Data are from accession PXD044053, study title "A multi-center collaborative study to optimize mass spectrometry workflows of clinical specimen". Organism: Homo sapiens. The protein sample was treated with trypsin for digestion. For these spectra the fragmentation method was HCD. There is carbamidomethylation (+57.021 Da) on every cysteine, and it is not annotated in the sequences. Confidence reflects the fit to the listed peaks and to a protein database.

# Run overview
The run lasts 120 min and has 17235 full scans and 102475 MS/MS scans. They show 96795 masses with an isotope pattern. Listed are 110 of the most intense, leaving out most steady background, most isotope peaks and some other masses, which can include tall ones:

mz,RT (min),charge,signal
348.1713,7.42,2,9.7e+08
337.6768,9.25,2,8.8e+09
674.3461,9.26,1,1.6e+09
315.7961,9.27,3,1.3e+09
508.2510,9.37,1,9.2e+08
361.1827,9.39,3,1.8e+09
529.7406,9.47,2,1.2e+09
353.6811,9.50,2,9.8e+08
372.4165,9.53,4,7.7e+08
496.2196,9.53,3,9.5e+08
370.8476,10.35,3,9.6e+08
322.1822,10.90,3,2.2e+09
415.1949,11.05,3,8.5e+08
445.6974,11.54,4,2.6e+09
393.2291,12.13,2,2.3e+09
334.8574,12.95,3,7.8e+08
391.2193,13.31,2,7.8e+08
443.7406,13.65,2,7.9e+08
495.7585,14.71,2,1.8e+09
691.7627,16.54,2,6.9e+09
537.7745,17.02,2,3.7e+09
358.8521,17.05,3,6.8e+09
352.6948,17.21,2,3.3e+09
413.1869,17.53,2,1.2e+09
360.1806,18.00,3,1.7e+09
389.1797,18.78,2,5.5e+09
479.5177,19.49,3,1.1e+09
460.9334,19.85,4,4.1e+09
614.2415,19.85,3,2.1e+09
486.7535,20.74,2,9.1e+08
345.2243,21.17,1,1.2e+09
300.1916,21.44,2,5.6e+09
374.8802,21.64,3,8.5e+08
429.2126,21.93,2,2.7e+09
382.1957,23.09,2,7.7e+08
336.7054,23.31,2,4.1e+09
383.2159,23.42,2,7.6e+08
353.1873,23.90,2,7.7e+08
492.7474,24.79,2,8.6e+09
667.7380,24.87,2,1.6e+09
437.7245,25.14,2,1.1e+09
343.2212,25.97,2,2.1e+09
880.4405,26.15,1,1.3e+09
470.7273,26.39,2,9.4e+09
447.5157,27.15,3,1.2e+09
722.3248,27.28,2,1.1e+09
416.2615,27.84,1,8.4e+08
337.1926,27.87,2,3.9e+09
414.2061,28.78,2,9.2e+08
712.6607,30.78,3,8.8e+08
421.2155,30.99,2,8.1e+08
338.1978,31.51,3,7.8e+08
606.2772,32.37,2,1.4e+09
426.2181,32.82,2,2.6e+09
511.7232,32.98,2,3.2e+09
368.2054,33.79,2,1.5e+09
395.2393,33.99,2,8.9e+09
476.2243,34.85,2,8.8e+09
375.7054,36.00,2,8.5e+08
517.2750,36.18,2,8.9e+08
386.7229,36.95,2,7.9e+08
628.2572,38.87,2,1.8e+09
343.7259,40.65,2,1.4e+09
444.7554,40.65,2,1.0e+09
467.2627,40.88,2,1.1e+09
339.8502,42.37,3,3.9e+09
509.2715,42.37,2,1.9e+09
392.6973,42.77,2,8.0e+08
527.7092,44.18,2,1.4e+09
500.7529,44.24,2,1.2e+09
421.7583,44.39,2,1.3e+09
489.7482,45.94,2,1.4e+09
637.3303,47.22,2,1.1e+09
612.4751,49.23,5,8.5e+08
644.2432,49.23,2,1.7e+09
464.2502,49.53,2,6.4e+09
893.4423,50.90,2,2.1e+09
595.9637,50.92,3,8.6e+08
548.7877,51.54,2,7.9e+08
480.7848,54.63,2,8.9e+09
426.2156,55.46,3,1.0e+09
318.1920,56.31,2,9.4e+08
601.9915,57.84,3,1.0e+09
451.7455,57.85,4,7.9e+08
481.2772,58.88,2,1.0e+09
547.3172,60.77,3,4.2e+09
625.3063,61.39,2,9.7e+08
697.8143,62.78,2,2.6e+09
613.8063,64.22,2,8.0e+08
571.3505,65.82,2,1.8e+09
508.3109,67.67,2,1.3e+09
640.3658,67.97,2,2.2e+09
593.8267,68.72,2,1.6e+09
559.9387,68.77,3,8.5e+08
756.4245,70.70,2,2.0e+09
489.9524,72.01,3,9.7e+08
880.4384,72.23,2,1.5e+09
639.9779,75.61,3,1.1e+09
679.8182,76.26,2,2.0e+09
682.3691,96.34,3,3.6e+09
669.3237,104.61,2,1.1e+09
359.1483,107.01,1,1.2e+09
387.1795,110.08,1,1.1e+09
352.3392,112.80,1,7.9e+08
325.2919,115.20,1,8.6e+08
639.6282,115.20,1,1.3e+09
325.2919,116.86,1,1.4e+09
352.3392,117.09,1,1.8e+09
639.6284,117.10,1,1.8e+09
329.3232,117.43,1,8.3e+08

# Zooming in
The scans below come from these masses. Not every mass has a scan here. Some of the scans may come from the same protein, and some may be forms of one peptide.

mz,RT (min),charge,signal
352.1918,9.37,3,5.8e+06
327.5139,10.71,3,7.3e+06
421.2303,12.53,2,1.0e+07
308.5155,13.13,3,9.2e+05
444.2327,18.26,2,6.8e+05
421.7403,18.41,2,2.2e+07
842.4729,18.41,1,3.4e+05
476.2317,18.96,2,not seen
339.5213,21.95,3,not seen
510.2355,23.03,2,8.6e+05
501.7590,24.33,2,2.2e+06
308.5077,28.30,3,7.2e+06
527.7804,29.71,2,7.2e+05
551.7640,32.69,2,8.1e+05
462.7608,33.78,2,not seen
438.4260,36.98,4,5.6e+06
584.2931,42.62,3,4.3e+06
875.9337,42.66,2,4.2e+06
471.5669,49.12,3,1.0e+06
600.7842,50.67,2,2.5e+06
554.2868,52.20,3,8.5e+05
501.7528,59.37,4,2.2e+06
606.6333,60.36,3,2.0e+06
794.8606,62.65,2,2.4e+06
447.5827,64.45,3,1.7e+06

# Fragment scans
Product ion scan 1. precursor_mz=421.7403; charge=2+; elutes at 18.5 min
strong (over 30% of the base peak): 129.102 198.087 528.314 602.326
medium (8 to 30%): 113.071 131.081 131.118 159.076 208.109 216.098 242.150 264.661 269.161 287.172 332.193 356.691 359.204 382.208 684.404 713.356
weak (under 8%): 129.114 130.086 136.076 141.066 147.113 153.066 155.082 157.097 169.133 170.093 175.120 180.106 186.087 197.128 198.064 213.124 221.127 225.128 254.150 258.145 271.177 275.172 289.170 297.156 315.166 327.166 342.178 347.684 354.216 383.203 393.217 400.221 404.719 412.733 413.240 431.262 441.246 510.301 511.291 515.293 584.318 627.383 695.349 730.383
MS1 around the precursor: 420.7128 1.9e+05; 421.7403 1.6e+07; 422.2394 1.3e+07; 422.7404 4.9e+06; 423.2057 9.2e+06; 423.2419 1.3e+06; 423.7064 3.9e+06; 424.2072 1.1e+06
Rank 1: GTGVPVGQK
Assignment confidence: 99%
Lower-ranked matches: n/a
Protein: Neurotrimin (NTM, Q9P121)
Marked peaks:
- y1, 147.113
- y2, 275.172
- y3, 332.193
- y4, 431.262
- y5, 528.314
- y5 2+, 264.661
- y6, 627.383
- y7, 684.404
- b2, 159.076
- b3, 216.098
- b4, 315.166
- b6, 511.291
- y1-H2O, 129.102
- y1-NH3, 130.086
- y2-NH3, 258.145
- b2-H2O, 141.066
- b3-H2O, 198.087
- b4-H2O, 297.156
- a2, 131.081
- a4, 287.172
- precursor-H2O 2+, 412.733
- internal-GV, 157.097
- internal-VP-CO, 169.133
- internal-GQ, 186.087
- internal-VP, 197.128
- internal-GVP, 254.150
- internal-PVGQ, 382.208

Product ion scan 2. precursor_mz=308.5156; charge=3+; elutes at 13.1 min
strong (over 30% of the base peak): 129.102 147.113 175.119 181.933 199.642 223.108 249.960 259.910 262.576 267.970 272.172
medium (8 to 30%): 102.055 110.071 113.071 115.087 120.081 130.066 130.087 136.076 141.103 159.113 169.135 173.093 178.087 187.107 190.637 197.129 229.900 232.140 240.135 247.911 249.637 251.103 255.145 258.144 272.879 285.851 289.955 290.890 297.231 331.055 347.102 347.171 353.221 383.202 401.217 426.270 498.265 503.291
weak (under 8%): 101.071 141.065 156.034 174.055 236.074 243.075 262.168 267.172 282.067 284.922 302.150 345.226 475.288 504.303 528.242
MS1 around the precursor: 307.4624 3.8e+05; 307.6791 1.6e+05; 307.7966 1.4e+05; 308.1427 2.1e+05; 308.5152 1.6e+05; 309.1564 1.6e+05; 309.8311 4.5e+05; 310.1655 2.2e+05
Rank 1: TKPVPEPR
Assignment confidence: 95%
Lower-ranked matches: n/a
Protein: Isoform C of Fibulin-1 (FBLN1, P23142-4)
Marked peaks:
- y1, 175.119
- y2, 272.172
- y3, 401.217
- y4, 498.265
- y4 2+, 249.637
- b4, 426.270
- b5 2+, 262.168
- y2-NH3, 255.145
- y3-H2O, 383.202
- immonium E, 102.055

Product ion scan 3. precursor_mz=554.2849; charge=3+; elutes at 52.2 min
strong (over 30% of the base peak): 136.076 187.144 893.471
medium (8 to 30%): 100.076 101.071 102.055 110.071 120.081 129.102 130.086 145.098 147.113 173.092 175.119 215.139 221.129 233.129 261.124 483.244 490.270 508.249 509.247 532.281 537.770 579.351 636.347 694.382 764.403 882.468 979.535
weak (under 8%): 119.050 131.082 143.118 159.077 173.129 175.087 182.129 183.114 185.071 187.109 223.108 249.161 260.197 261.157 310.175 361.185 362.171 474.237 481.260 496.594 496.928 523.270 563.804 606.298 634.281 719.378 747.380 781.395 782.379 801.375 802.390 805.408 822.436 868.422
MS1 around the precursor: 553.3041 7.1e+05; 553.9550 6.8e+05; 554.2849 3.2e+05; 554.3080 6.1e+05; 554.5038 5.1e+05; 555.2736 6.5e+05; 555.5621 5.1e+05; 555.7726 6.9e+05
Rank 1: ATPYTFPGGTGHVINK as its M+1 isotope
Assignment confidence: 65%
Lower-ranked matches: LSEKHEGSFIQGAEK as its M+1 isotope [10%]; something unlisted [25%]
Different peptides fit this precursor.
Protein: Polypeptide N-acetylgalactosaminyltransferase 13 (GALNT13, Q8IUC8), if the peptide is right
Marked peaks, taking the likeliest candidate:
- y1, 147.113
- y2, 261.157
- y2 2+, 131.082
- y10, 979.535
- y10 2+, 490.270
- y11 2+, 563.804
- y14 3+, 496.594
- b2, 173.092
- y1-H2O, 129.102
- y1-NH3, 130.086
- y10-H2O 2+, 481.260
- a2, 145.098
- internal-TPY, 362.171
- immonium H, 110.071
- immonium F, 120.081
- immonium Y, 136.076
- y14 3+ iso1, 496.928

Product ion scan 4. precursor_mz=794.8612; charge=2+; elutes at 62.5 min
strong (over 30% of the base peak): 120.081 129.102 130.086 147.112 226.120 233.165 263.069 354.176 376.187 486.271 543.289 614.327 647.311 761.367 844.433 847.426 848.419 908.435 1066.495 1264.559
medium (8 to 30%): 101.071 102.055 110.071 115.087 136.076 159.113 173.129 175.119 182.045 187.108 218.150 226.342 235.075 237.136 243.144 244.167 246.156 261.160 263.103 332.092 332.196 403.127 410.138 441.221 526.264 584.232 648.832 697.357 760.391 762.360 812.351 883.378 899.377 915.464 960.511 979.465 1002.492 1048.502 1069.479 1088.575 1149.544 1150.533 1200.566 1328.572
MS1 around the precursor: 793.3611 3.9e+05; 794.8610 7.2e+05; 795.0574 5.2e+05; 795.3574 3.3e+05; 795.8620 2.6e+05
Rank 1: LFDM(ox)SAFM(ox)AGPGNAK
Assignment confidence: 99%
Lower-ranked matches: n/a
Protein: Dystroglycan 1 (DAG1, Q14118)
Marked peaks:
- y1, 147.112
- y2, 218.150
- y3, 332.196
- y5, 486.271
- y6, 543.289
- y7, 614.327
- y8, 761.367
- y9, 908.435
- y10, 979.465
- y11, 1066.495
- y13, 1328.572
- b2, 261.160
- b3, 376.187
- y1-H2O, 129.102
- y1-NH3, 130.086
- y6-NH3, 526.264
- y9-CH4SO, 844.433
- y10-CH4SO, 915.464
- y11-H2O, 1048.502
- y12-CH4SO, 1149.544
- y13-CH4SO, 1264.559
- b2-H2O, 243.144
- a2, 233.165
- internal-AGP, 226.120
- internal-M(ox)S, 235.075
- internal-DM(ox), 263.069
- internal-FD, 263.103
- internal-FDM(ox), 410.138
- immonium F, 120.081

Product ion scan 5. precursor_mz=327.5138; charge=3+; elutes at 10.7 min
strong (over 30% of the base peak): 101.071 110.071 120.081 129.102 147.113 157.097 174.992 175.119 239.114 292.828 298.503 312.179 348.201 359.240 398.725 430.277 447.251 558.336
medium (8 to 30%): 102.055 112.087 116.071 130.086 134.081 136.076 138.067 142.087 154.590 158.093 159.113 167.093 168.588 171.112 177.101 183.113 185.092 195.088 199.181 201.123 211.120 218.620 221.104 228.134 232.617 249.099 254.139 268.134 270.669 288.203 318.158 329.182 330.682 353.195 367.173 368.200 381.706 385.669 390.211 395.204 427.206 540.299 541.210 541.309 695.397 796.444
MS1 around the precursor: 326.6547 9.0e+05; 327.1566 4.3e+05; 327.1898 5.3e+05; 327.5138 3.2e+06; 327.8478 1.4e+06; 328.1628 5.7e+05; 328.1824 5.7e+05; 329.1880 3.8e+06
Rank 1: SPTHQAALR
Assignment confidence: 99%
Lower-ranked matches: n/a
Protein: Seizure protein 6 homolog (SEZ6, Q53EL9)
Marked peaks:
- y1, 175.119
- y2, 288.203
- y3, 359.240
- y4, 430.277
- y5, 558.336
- y6, 695.397
- y6 2+, 348.201
- y7, 796.444
- y7 2+, 398.725
- y8 2+, 447.251
- y8 3+, 298.503
- b2, 185.092
- y1-NH3, 158.093
- y5-NH3, 541.309
- y7-NH3 2+, 390.211
- a2, 157.097
- internal-TH-CO, 211.120
- internal-TH-H2O, 221.104
- internal-TH, 239.114
- internal-THQ, 367.173
- immonium Q, 101.071
- immonium H, 110.071
- immonium R-NH3, 112.087

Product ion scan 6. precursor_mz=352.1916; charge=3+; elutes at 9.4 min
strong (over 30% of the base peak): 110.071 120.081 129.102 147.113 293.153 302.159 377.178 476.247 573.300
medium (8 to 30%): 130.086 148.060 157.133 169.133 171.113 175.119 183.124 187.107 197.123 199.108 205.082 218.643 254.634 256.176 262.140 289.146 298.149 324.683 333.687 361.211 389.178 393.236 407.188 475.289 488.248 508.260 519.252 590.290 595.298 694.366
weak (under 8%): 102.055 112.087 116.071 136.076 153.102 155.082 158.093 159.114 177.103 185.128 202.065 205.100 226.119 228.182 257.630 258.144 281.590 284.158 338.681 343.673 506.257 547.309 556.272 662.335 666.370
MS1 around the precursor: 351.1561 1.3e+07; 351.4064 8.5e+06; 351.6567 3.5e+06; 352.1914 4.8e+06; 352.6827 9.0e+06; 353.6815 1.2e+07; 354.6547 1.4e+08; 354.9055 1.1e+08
Rank 1: RVHDSVVDK
Assignment confidence: 99%
Lower-ranked matches: n/a
Protein: Transcobalamin-2 (TCN2, P20062)
Marked peaks:
- y1, 147.113
- y2, 262.140
- y3, 361.211
- y5, 547.309
- y6, 662.335
- b2, 256.176
- b3, 393.236
- b3 2+, 197.123
- b4, 508.260
- b4 2+, 254.634
- b5, 595.298
- b5 2+, 298.149
- b6, 694.366
- y1-H2O, 129.102
- y1-NH3, 130.086
- b2-NH3 2+, 120.081
- b5-H2O 2+, 289.146
- b6-H2O 2+, 338.681
- a2, 228.182
- a6, 666.370
- immonium H, 110.071
- immonium R-NH3, 112.087

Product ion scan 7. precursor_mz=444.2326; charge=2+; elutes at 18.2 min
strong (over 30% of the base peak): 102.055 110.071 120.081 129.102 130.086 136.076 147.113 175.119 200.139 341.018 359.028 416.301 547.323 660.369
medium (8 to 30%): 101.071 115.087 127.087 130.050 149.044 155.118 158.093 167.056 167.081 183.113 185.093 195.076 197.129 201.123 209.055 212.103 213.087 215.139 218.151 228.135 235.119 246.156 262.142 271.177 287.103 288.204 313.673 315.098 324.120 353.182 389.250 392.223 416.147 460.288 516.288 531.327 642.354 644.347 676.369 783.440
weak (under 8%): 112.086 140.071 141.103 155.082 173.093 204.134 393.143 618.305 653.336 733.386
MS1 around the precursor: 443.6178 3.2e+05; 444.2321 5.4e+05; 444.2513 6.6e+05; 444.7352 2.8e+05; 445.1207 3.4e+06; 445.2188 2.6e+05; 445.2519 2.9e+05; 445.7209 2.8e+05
Rank 1: (+26)-QGESATLR
Assignment confidence: 85%
Lower-ranked matches: something unlisted [15%]
Protein: Neurotrimin (NTM, Q9P121) (or a close relative)
Marked peaks:
- y1, 175.119
- y2, 288.204
- y3, 389.250
- y4, 460.288
- y5, 547.323
- y6, 676.369
- y7, 733.386
- b1, 155.082
- b2, 212.103
- y1-NH3, 158.093
- y2-NH3, 271.177
- b2-NH3, 195.076
- b3-NH3, 324.120
- a1, 127.087
- immonium Q, 101.071
- immonium E, 102.055
- immonium R-NH3, 112.086

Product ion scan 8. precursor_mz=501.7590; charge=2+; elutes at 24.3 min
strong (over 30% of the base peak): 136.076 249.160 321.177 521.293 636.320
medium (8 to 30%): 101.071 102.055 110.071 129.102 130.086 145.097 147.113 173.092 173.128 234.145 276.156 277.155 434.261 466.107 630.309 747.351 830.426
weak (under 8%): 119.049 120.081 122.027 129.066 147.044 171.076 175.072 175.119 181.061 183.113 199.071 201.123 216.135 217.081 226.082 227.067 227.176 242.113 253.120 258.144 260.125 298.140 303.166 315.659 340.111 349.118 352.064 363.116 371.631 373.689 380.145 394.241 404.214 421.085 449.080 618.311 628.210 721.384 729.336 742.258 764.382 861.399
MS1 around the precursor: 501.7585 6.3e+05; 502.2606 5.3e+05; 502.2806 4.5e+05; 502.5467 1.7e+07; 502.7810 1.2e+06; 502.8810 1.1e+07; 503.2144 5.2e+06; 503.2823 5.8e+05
Rank 1: TASLPEAGEK
Assignment confidence: 99%
Lower-ranked matches: n/a
Protein: Iduronate 2-sulfatase (IDS, P22304)
Marked peaks:
- y1, 147.113
- y2, 276.156
- y4, 404.214
- y6, 630.309
- y6 2+, 315.659
- y8, 830.426
- b2, 173.092
- b3, 260.125
- y1-H2O, 129.102
- y1-NH3, 130.086
- y2-H2O, 258.144
- b3-H2O, 242.113
- a2, 145.097
- internal-PEA, 298.140
- immonium E, 102.055

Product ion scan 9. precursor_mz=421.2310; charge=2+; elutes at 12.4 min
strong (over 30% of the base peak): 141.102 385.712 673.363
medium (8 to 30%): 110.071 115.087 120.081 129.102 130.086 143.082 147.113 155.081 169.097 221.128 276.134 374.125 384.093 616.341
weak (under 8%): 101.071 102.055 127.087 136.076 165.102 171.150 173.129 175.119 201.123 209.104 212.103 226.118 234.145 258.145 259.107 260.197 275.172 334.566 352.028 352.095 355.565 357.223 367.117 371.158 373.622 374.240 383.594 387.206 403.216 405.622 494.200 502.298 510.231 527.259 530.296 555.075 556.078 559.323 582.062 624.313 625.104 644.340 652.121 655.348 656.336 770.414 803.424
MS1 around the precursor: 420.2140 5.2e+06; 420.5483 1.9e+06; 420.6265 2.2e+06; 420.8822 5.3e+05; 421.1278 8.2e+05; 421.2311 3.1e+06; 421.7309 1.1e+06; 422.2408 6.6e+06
Rank 1: APGGGGANLK
Assignment confidence: 99%
Lower-ranked matches: n/a
Protein: C-type natriuretic peptide (NPPC, P23582)
Marked peaks:
- y1, 147.113
- y2, 260.197
- y3, 374.240
- y5, 502.298
- y6, 559.323
- y7, 616.341
- y8, 673.363
- y9, 770.414
- y9 2+, 385.712
- b2, 169.097
- b3, 226.118
- y1-H2O, 129.102
- y1-NH3, 130.086
- y8-NH3, 656.336
- a2, 141.102
- internal-PG-CO, 127.087
- internal-PG, 155.081
- internal-PGG, 212.103

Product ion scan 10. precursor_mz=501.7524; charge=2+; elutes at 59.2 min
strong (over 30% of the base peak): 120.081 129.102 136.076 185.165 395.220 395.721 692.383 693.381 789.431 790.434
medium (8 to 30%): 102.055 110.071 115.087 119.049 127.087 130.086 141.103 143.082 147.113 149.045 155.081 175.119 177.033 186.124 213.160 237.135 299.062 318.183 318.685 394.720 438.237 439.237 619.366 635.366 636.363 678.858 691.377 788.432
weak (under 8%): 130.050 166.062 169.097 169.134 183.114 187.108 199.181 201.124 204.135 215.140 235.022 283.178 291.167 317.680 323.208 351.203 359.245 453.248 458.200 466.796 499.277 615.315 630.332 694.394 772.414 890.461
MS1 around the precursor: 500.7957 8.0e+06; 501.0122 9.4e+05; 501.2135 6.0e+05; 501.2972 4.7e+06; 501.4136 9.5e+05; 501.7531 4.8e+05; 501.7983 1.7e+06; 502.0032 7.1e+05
Rank 1: unassigned

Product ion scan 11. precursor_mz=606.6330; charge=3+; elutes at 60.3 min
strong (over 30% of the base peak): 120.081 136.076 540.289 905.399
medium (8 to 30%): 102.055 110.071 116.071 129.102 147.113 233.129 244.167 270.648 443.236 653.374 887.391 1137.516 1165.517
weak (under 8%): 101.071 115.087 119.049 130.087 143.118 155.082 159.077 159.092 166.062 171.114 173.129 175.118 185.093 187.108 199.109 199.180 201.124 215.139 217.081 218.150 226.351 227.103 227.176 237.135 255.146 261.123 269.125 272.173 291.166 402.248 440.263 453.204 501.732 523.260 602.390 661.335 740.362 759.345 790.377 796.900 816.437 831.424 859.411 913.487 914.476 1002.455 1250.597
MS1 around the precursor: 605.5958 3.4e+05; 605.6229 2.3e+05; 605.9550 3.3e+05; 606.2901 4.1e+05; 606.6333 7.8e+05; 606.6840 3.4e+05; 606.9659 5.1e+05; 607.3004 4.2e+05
Rank 1: FRDLEEDPYLPGNPR
Assignment confidence: 99%
Lower-ranked matches: n/a
Protein: Iduronate 2-sulfatase (IDS, P22304)
Marked peaks:
- y1, 175.118
- y2, 272.173
- y4, 443.236
- y5, 540.289
- y5 2+, 270.648
- y6, 653.374
- y7, 816.437
- y8, 913.487
- b5, 661.335
- b6, 790.377
- b7, 905.399
- b7 2+, 453.204
- b8, 1002.455
- b8 2+, 501.732
- b9, 1165.517
- y2-NH3, 255.146
- y5-NH3, 523.260
- b7-H2O, 887.391
- a9, 1137.516
- internal-PG, 155.082
- internal-PY-CO, 233.129
- internal-PY, 261.123
- internal-PGN, 269.125
- immonium E, 102.055
- immonium F, 120.081
- immonium Y, 136.076

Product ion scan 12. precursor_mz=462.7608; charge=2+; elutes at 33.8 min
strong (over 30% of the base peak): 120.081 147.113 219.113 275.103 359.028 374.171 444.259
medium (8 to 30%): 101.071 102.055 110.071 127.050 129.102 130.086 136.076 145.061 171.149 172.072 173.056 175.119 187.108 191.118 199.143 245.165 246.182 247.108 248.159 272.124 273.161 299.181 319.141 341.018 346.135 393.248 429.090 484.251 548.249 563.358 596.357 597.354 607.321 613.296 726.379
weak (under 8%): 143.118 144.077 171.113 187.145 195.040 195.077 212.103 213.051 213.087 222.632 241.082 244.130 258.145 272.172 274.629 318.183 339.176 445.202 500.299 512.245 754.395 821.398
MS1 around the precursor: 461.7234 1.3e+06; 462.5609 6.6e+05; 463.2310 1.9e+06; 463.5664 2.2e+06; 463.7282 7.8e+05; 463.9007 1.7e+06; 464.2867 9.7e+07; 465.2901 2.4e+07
Rank 1: VVITYSSR
Assignment confidence: 70%
Lower-ranked matches: something unlisted [30%]
Protein: CXADR-like membrane protein (CLMP, Q9H6B4), if the peptide is right
Marked peaks:
- y1, 175.119
- y4, 512.245
- y5, 613.296
- y6, 726.379
- b2, 199.143
- a2, 171.149
- immonium Y, 136.076
Probable co-eluting peptide: NGFYPATR, charge 2, m/z 463.23; its peaks: b2 172.072, b3 319.141, y4 444.259, y5 607.321, y6 754.395

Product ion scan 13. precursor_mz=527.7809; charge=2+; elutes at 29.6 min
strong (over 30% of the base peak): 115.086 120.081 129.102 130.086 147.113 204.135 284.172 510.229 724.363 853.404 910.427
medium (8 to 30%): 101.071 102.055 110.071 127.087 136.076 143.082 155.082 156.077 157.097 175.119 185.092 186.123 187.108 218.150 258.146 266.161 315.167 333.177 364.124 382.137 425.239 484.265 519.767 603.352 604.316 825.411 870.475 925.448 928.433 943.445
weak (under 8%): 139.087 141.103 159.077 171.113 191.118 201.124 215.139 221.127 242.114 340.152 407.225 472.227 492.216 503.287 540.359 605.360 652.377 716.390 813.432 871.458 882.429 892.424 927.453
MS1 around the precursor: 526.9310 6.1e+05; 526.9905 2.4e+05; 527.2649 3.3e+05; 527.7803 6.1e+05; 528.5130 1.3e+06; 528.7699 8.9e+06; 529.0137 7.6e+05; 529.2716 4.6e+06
Rank 1: SPGPNVAVN(deam)AK
Assignment confidence: 98%
Lower-ranked matches: n/a
Protein: Basement membrane-specific heparan sulfate proteoglycan core protein (HSPG2, P98160)
Marked peaks:
- y1, 147.113
- y2, 218.150
- y3, 333.177
- y5, 503.287
- y7, 716.390
- y8, 813.432
- y8 2+, 407.225
- y9, 870.475
- y10 2+, 484.265
- b2, 185.092
- b3, 242.114
- y1-H2O, 129.102
- y1-NH3, 130.086
- y2-NH3, 201.124
- y3-H2O, 315.167
- a2, 157.097

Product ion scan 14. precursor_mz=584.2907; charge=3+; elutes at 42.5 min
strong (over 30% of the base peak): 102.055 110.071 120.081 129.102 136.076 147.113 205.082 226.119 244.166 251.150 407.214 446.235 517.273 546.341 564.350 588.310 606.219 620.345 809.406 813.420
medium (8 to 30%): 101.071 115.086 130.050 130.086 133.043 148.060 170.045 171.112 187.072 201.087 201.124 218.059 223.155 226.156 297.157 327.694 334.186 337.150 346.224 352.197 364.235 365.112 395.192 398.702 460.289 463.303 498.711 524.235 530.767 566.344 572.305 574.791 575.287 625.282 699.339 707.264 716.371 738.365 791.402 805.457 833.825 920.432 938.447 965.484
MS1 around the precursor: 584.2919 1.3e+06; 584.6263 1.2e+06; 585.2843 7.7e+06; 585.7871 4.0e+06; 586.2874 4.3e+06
Rank 1: TPPAEELAEPQAAGGGQK
Assignment confidence: 99%
Lower-ranked matches: n/a
Protein: C-type natriuretic peptide (NPPC, P23582)
Marked peaks:
- y1, 147.113
- y5, 446.235
- y6, 517.273
- y7, 588.310
- y8, 716.371
- y9, 813.420
- y9 2+, 407.214
- b6, 625.282
- b7, 738.365
- b8, 809.406
- b9, 938.447
- y1-H2O, 129.102
- y1-NH3, 130.086
- y8-NH3, 699.339
- y9-NH3 2+, 398.702
- b9-H2O, 920.432
- a2, 171.112
- internal-PQA, 297.157
- internal-PPAE, 395.192
- internal-PPAEE, 524.235
- immonium Q, 101.071
- immonium E, 102.055

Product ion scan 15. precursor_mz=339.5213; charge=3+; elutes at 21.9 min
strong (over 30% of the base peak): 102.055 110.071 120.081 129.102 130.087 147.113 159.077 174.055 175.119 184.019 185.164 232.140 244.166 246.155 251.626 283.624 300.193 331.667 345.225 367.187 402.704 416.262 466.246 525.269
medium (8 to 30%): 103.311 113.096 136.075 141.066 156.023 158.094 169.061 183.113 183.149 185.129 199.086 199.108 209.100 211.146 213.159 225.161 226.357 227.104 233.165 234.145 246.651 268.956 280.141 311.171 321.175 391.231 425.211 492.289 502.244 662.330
Rank 1: VIAAHGFSSK
Assignment confidence: 99%
Lower-ranked matches: n/a
Protein: UDP-GalNAc:beta-1,3-N-acetylgalactosaminyltransferase 1 (B3GALNT1, O75752)
Marked peaks:
- y1, 147.113
- y2, 234.145
- y3, 321.175
- y5, 525.269
- y6, 662.330
- y6 2+, 331.667
- y7 2+, 367.187
- y8 2+, 402.704
- b2, 213.159
- b5, 492.289
- b5 2+, 246.651
- y1-H2O, 129.102
- y1-NH3, 130.087
- a2, 185.164
- internal-AAH, 280.141
- immonium H, 110.071
- immonium F, 120.081

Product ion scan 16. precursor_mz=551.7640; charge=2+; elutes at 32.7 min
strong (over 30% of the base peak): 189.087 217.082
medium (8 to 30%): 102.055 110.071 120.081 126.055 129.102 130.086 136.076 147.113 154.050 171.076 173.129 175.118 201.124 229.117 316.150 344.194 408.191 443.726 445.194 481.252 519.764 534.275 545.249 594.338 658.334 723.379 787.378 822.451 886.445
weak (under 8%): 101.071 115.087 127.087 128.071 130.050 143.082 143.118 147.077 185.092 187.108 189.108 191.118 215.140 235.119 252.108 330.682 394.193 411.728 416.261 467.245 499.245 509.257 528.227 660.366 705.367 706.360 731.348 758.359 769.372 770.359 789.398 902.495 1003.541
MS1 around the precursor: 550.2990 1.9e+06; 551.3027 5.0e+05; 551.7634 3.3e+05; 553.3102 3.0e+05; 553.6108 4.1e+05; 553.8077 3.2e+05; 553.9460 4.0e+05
Rank 1: SEVELHNM(ox)K
Assignment confidence: 99%
Lower-ranked matches: n/a
Protein: Dystroglycan 1 (DAG1, Q14118)
Marked peaks:
- y1, 147.113
- y3, 408.191
- y4, 545.249
- y5, 658.334
- y6, 787.378
- y6 2+, 394.193
- y7, 886.445
- y7 2+, 443.726
- b2, 217.082
- b3, 316.150
- b4, 445.194
- y1-H2O, 129.102
- y1-NH3, 130.086
- y3-CH4SO, 344.194
- y4-CH4SO, 481.252
- y4-NH3, 528.227
- y5-CH4SO, 594.338
- y6-CH4SO, 723.379
- y6-H2O, 769.372
- y7-CH4SO, 822.451
- y7-CH4SO 2+, 411.728
- y8-H2O 2+, 499.245
- a2, 189.087
- precursor-CH4SO 2+, 519.764
- internal-EV-CO, 201.124
- internal-EV, 229.117
- internal-HN, 252.108
- immonium E, 102.055
- immonium H, 110.071

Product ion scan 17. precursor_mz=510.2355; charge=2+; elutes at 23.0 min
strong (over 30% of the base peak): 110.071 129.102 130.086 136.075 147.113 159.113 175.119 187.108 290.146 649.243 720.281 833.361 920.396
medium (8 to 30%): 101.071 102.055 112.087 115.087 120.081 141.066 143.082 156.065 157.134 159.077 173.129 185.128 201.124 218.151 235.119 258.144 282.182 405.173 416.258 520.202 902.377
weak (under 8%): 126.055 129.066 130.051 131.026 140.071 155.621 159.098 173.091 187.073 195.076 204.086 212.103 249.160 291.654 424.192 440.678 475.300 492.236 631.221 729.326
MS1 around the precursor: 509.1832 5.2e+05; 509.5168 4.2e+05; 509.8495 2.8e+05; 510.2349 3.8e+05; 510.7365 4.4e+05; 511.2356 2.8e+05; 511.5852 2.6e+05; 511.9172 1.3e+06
Rank 1: VSLAEDDDR
Assignment confidence: 99%
Lower-ranked matches: n/a
Protein: Seizure protein 6 homolog (SEZ6, Q53EL9)
Marked peaks:
- y1, 175.119
- y2, 290.146
- y3, 405.173
- y4, 520.202
- y5, 649.243
- y6, 720.281
- y7, 833.361
- y8, 920.396
- b2, 187.108
- y8-H2O, 902.377
- b3-H2O, 282.182
- a2, 159.113
- internal-LA-CO, 157.134
- internal-SL-CO, 173.129
- internal-LA, 185.128
- internal-SL, 201.124
- immonium E, 102.055
- immonium R-NH3, 112.087

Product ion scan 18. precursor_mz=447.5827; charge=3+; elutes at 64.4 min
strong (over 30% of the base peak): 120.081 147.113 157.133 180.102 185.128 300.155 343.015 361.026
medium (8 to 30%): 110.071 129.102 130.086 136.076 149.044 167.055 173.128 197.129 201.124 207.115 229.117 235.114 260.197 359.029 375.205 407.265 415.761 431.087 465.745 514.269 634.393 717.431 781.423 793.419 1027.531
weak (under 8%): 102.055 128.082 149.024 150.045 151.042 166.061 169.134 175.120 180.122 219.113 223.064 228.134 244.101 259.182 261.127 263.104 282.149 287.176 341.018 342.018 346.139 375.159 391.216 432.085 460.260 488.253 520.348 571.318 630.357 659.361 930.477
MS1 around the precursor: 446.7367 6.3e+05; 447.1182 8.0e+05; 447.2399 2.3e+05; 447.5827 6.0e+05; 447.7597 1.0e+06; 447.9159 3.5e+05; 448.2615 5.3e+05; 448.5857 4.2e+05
Rank 1: LSLPHYNVIER
Assignment confidence: 99%
Lower-ranked matches: n/a
Protein: UDP-GalNAc:beta-1,3-N-acetylgalactosaminyltransferase 1 (B3GALNT1, O75752)
Marked peaks:
- y1, 175.120
- y5, 630.357
- y6, 793.419
- y7, 930.477
- y7 2+, 465.745
- y8, 1027.531
- y8 2+, 514.269
- b2, 201.124
- a2, 173.128
- immonium E, 102.055
- immonium H, 110.071
- immonium Y, 136.076

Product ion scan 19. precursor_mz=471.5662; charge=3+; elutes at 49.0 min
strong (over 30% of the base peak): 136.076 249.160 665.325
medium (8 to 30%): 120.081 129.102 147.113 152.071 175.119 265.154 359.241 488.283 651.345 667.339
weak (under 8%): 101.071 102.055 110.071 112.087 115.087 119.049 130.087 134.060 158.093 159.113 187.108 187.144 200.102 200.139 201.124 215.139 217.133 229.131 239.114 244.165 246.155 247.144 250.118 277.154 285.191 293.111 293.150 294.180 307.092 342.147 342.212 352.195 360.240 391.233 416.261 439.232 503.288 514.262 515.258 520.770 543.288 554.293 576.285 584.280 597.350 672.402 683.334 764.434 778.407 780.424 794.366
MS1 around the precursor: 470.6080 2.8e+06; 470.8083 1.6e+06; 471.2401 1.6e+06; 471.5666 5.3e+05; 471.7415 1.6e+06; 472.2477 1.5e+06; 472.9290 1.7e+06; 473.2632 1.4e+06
Rank 1: THISYQEYPFK
Assignment confidence: 99%
Lower-ranked matches: n/a
Protein: UDP-GalNAc:beta-1,3-N-acetylgalactosaminyltransferase 1 (B3GALNT1, O75752)
Marked peaks:
- y1, 147.113
- y2, 294.180
- y3, 391.233
- y4, 554.293
- y5, 683.334
- b2, 239.114
- b3, 352.195
- b4, 439.232
- y1-H2O, 129.102
- y1-NH3, 130.087
- y2-NH3, 277.154
- y5-H2O, 665.325
- y6-NH3, 794.366
- b5-H2O, 584.280
- immonium Q, 101.071
- immonium E, 102.055
- immonium H, 110.071
- immonium F, 120.081
- immonium Y, 136.076

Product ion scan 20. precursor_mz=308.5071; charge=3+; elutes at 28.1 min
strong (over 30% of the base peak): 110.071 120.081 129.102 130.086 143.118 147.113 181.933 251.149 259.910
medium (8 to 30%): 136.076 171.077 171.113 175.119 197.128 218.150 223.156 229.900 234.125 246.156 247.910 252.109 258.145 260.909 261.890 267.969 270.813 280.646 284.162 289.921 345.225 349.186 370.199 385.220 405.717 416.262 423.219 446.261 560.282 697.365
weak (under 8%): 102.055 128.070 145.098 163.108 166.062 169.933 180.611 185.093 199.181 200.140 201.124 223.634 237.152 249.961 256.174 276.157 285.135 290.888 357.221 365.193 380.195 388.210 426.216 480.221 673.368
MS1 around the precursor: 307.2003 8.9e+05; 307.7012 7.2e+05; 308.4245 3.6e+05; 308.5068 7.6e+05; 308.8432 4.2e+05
Rank 1: LHLHFEK
Assignment confidence: 99%
Lower-ranked matches: n/a
Protein: Seizure protein 6 homolog (SEZ6, Q53EL9)
Marked peaks:
- y1, 147.113
- y2, 276.157
- y3, 423.219
- y4, 560.282
- y4 2+, 280.646
- y5, 673.368
- y6 2+, 405.717
- y6 3+, 270.813
- b2, 251.149
- y1-H2O, 129.102
- y1-NH3, 130.086
- y2-H2O, 258.145
- b6-H2O 2+, 380.195
- a2, 223.156
- internal-HLH, 388.210
- immonium E, 102.055
- immonium H, 110.071
- immonium F, 120.081

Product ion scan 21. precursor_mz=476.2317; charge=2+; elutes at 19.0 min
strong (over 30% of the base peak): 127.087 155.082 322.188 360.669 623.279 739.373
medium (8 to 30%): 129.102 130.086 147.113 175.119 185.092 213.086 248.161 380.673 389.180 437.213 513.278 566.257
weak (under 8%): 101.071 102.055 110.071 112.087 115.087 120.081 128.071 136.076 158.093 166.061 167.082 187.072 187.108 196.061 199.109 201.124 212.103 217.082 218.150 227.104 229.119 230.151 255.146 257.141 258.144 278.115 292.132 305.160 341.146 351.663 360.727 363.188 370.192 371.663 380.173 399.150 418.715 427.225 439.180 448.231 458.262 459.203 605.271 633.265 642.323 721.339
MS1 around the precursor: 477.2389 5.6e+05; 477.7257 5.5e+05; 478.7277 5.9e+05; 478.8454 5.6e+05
Rank 1: DPPEPGSPR
Assignment confidence: 98%
Lower-ranked matches: n/a
Protein: Macrophage colony-stimulating factor 1 (CSF1, P09603)
Marked peaks:
- y1, 175.119
- y5, 513.278
- y5 2+, 257.141
- y6, 642.323
- y7, 739.373
- y7 2+, 370.192
- y8 2+, 418.715
- b2, 213.086
- b4, 439.180
- y1-NH3, 158.093
- y2-NH3, 255.146
- b3-H2O, 292.132
- a2, 185.092
- immonium E, 102.055
- immonium R-NH3, 112.087

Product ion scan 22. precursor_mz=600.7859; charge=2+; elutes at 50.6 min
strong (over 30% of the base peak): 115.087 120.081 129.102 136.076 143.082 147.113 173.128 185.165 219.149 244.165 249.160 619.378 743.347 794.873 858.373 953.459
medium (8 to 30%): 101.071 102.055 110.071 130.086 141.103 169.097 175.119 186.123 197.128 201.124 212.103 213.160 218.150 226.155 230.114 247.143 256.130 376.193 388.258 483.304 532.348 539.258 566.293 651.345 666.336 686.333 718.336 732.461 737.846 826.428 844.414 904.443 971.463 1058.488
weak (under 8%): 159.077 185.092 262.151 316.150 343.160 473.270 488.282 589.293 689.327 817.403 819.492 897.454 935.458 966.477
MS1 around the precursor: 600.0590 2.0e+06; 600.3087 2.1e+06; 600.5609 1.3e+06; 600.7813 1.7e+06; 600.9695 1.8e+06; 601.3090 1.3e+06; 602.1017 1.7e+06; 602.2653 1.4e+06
Rank 1: AASLDGFYNSR
Assignment confidence: 99%
Lower-ranked matches: n/a
Protein: Seizure protein 6 homolog (SEZ6, Q53EL9)
Marked peaks:
- y1, 175.119
- y2, 262.151
- y3, 376.193
- y4, 539.258
- y6, 743.347
- y7, 858.373
- y8, 971.463
- y9, 1058.488
- b2, 143.082
- b3, 230.114
- b3-H2O, 212.103
- a2, 115.087
- internal-SLD, 316.150
- immonium F, 120.081
- immonium Y, 136.076

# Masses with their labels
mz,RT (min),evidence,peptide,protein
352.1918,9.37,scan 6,RVHDSVVDK,TCN2
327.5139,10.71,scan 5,SPTHQAALR,SEZ6
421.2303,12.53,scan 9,APGGGGANLK,NPPC
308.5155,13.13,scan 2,TKPVPEPR,FBLN1
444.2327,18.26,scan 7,(+26)-QGESATLR,NTM (or a close relative)
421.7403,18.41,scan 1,GTGVPVGQK,NTM
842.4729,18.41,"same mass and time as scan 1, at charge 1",GTGVPVGQK,NTM
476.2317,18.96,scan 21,DPPEPGSPR,CSF1
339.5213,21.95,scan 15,VIAAHGFSSK,B3GALNT1
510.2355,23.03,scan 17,VSLAEDDDR,SEZ6
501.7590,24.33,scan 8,TASLPEAGEK,IDS
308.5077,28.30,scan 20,LHLHFEK,SEZ6
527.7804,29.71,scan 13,SPGPNVAVN(deam)AK,HSPG2
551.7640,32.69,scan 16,SEVELHNM(ox)K,DAG1
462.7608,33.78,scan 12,VVITYSSR (uncertain),"CLMP, if the peptide is right"
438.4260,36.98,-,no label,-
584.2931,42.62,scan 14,TPPAEELAEPQAAGGGQK,NPPC
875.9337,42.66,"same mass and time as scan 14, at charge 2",TPPAEELAEPQAAGGGQK,NPPC
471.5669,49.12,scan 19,THISYQEYPFK,B3GALNT1
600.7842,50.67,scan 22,AASLDGFYNSR,SEZ6
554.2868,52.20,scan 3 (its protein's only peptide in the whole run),ATPYTFPGGTGHVINK as its M+1 isotope (uncertain),"GALNT13, if the peptide is right (rests on one peptide)"
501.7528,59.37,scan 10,no label,-
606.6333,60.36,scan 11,FRDLEEDPYLPGNPR,IDS
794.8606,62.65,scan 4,LFDM(ox)SAFM(ox)AGPGNAK,DAG1
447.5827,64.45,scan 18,LSLPHYNVIER,B3GALNT1

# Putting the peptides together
- Scans 1 and 7: 2 peptides of Neurotrimin (NTM, Q9P121). These scans cover residues 49-56 and 230-238 of its 344 residues. 1 of the peptides could also come from a close relative.
- Scans 4 and 16: 2 peptides of Dystroglycan 1 (DAG1, Q14118). These scans cover residues 218-226 and 235-249 of its 895 residues.
- Scans 5, 17, 20 and 22: 4 peptides of Seizure protein 6 homolog (SEZ6, Q53EL9). These scans cover residues 325-333, 455-470 and 897-907 of its 994 residues.
- Scans 8 and 11: 2 peptides of Iduronate 2-sulfatase (IDS, P22304). These scans cover residues 367-376 and 444-458 of its 550 residues.
- Scans 9 and 14: 2 peptides of C-type natriuretic peptide (NPPC, P23582). These scans cover residues 34-51 and 56-65 of its 126 residues.
- Scans 15, 18 and 19: 3 peptides of UDP-GalNAc:beta-1,3-N-acetylgalactosaminyltransferase 1 (B3GALNT1, O75752). These scans cover residues 36-46, 222-232 and 305-314 of its 331 residues.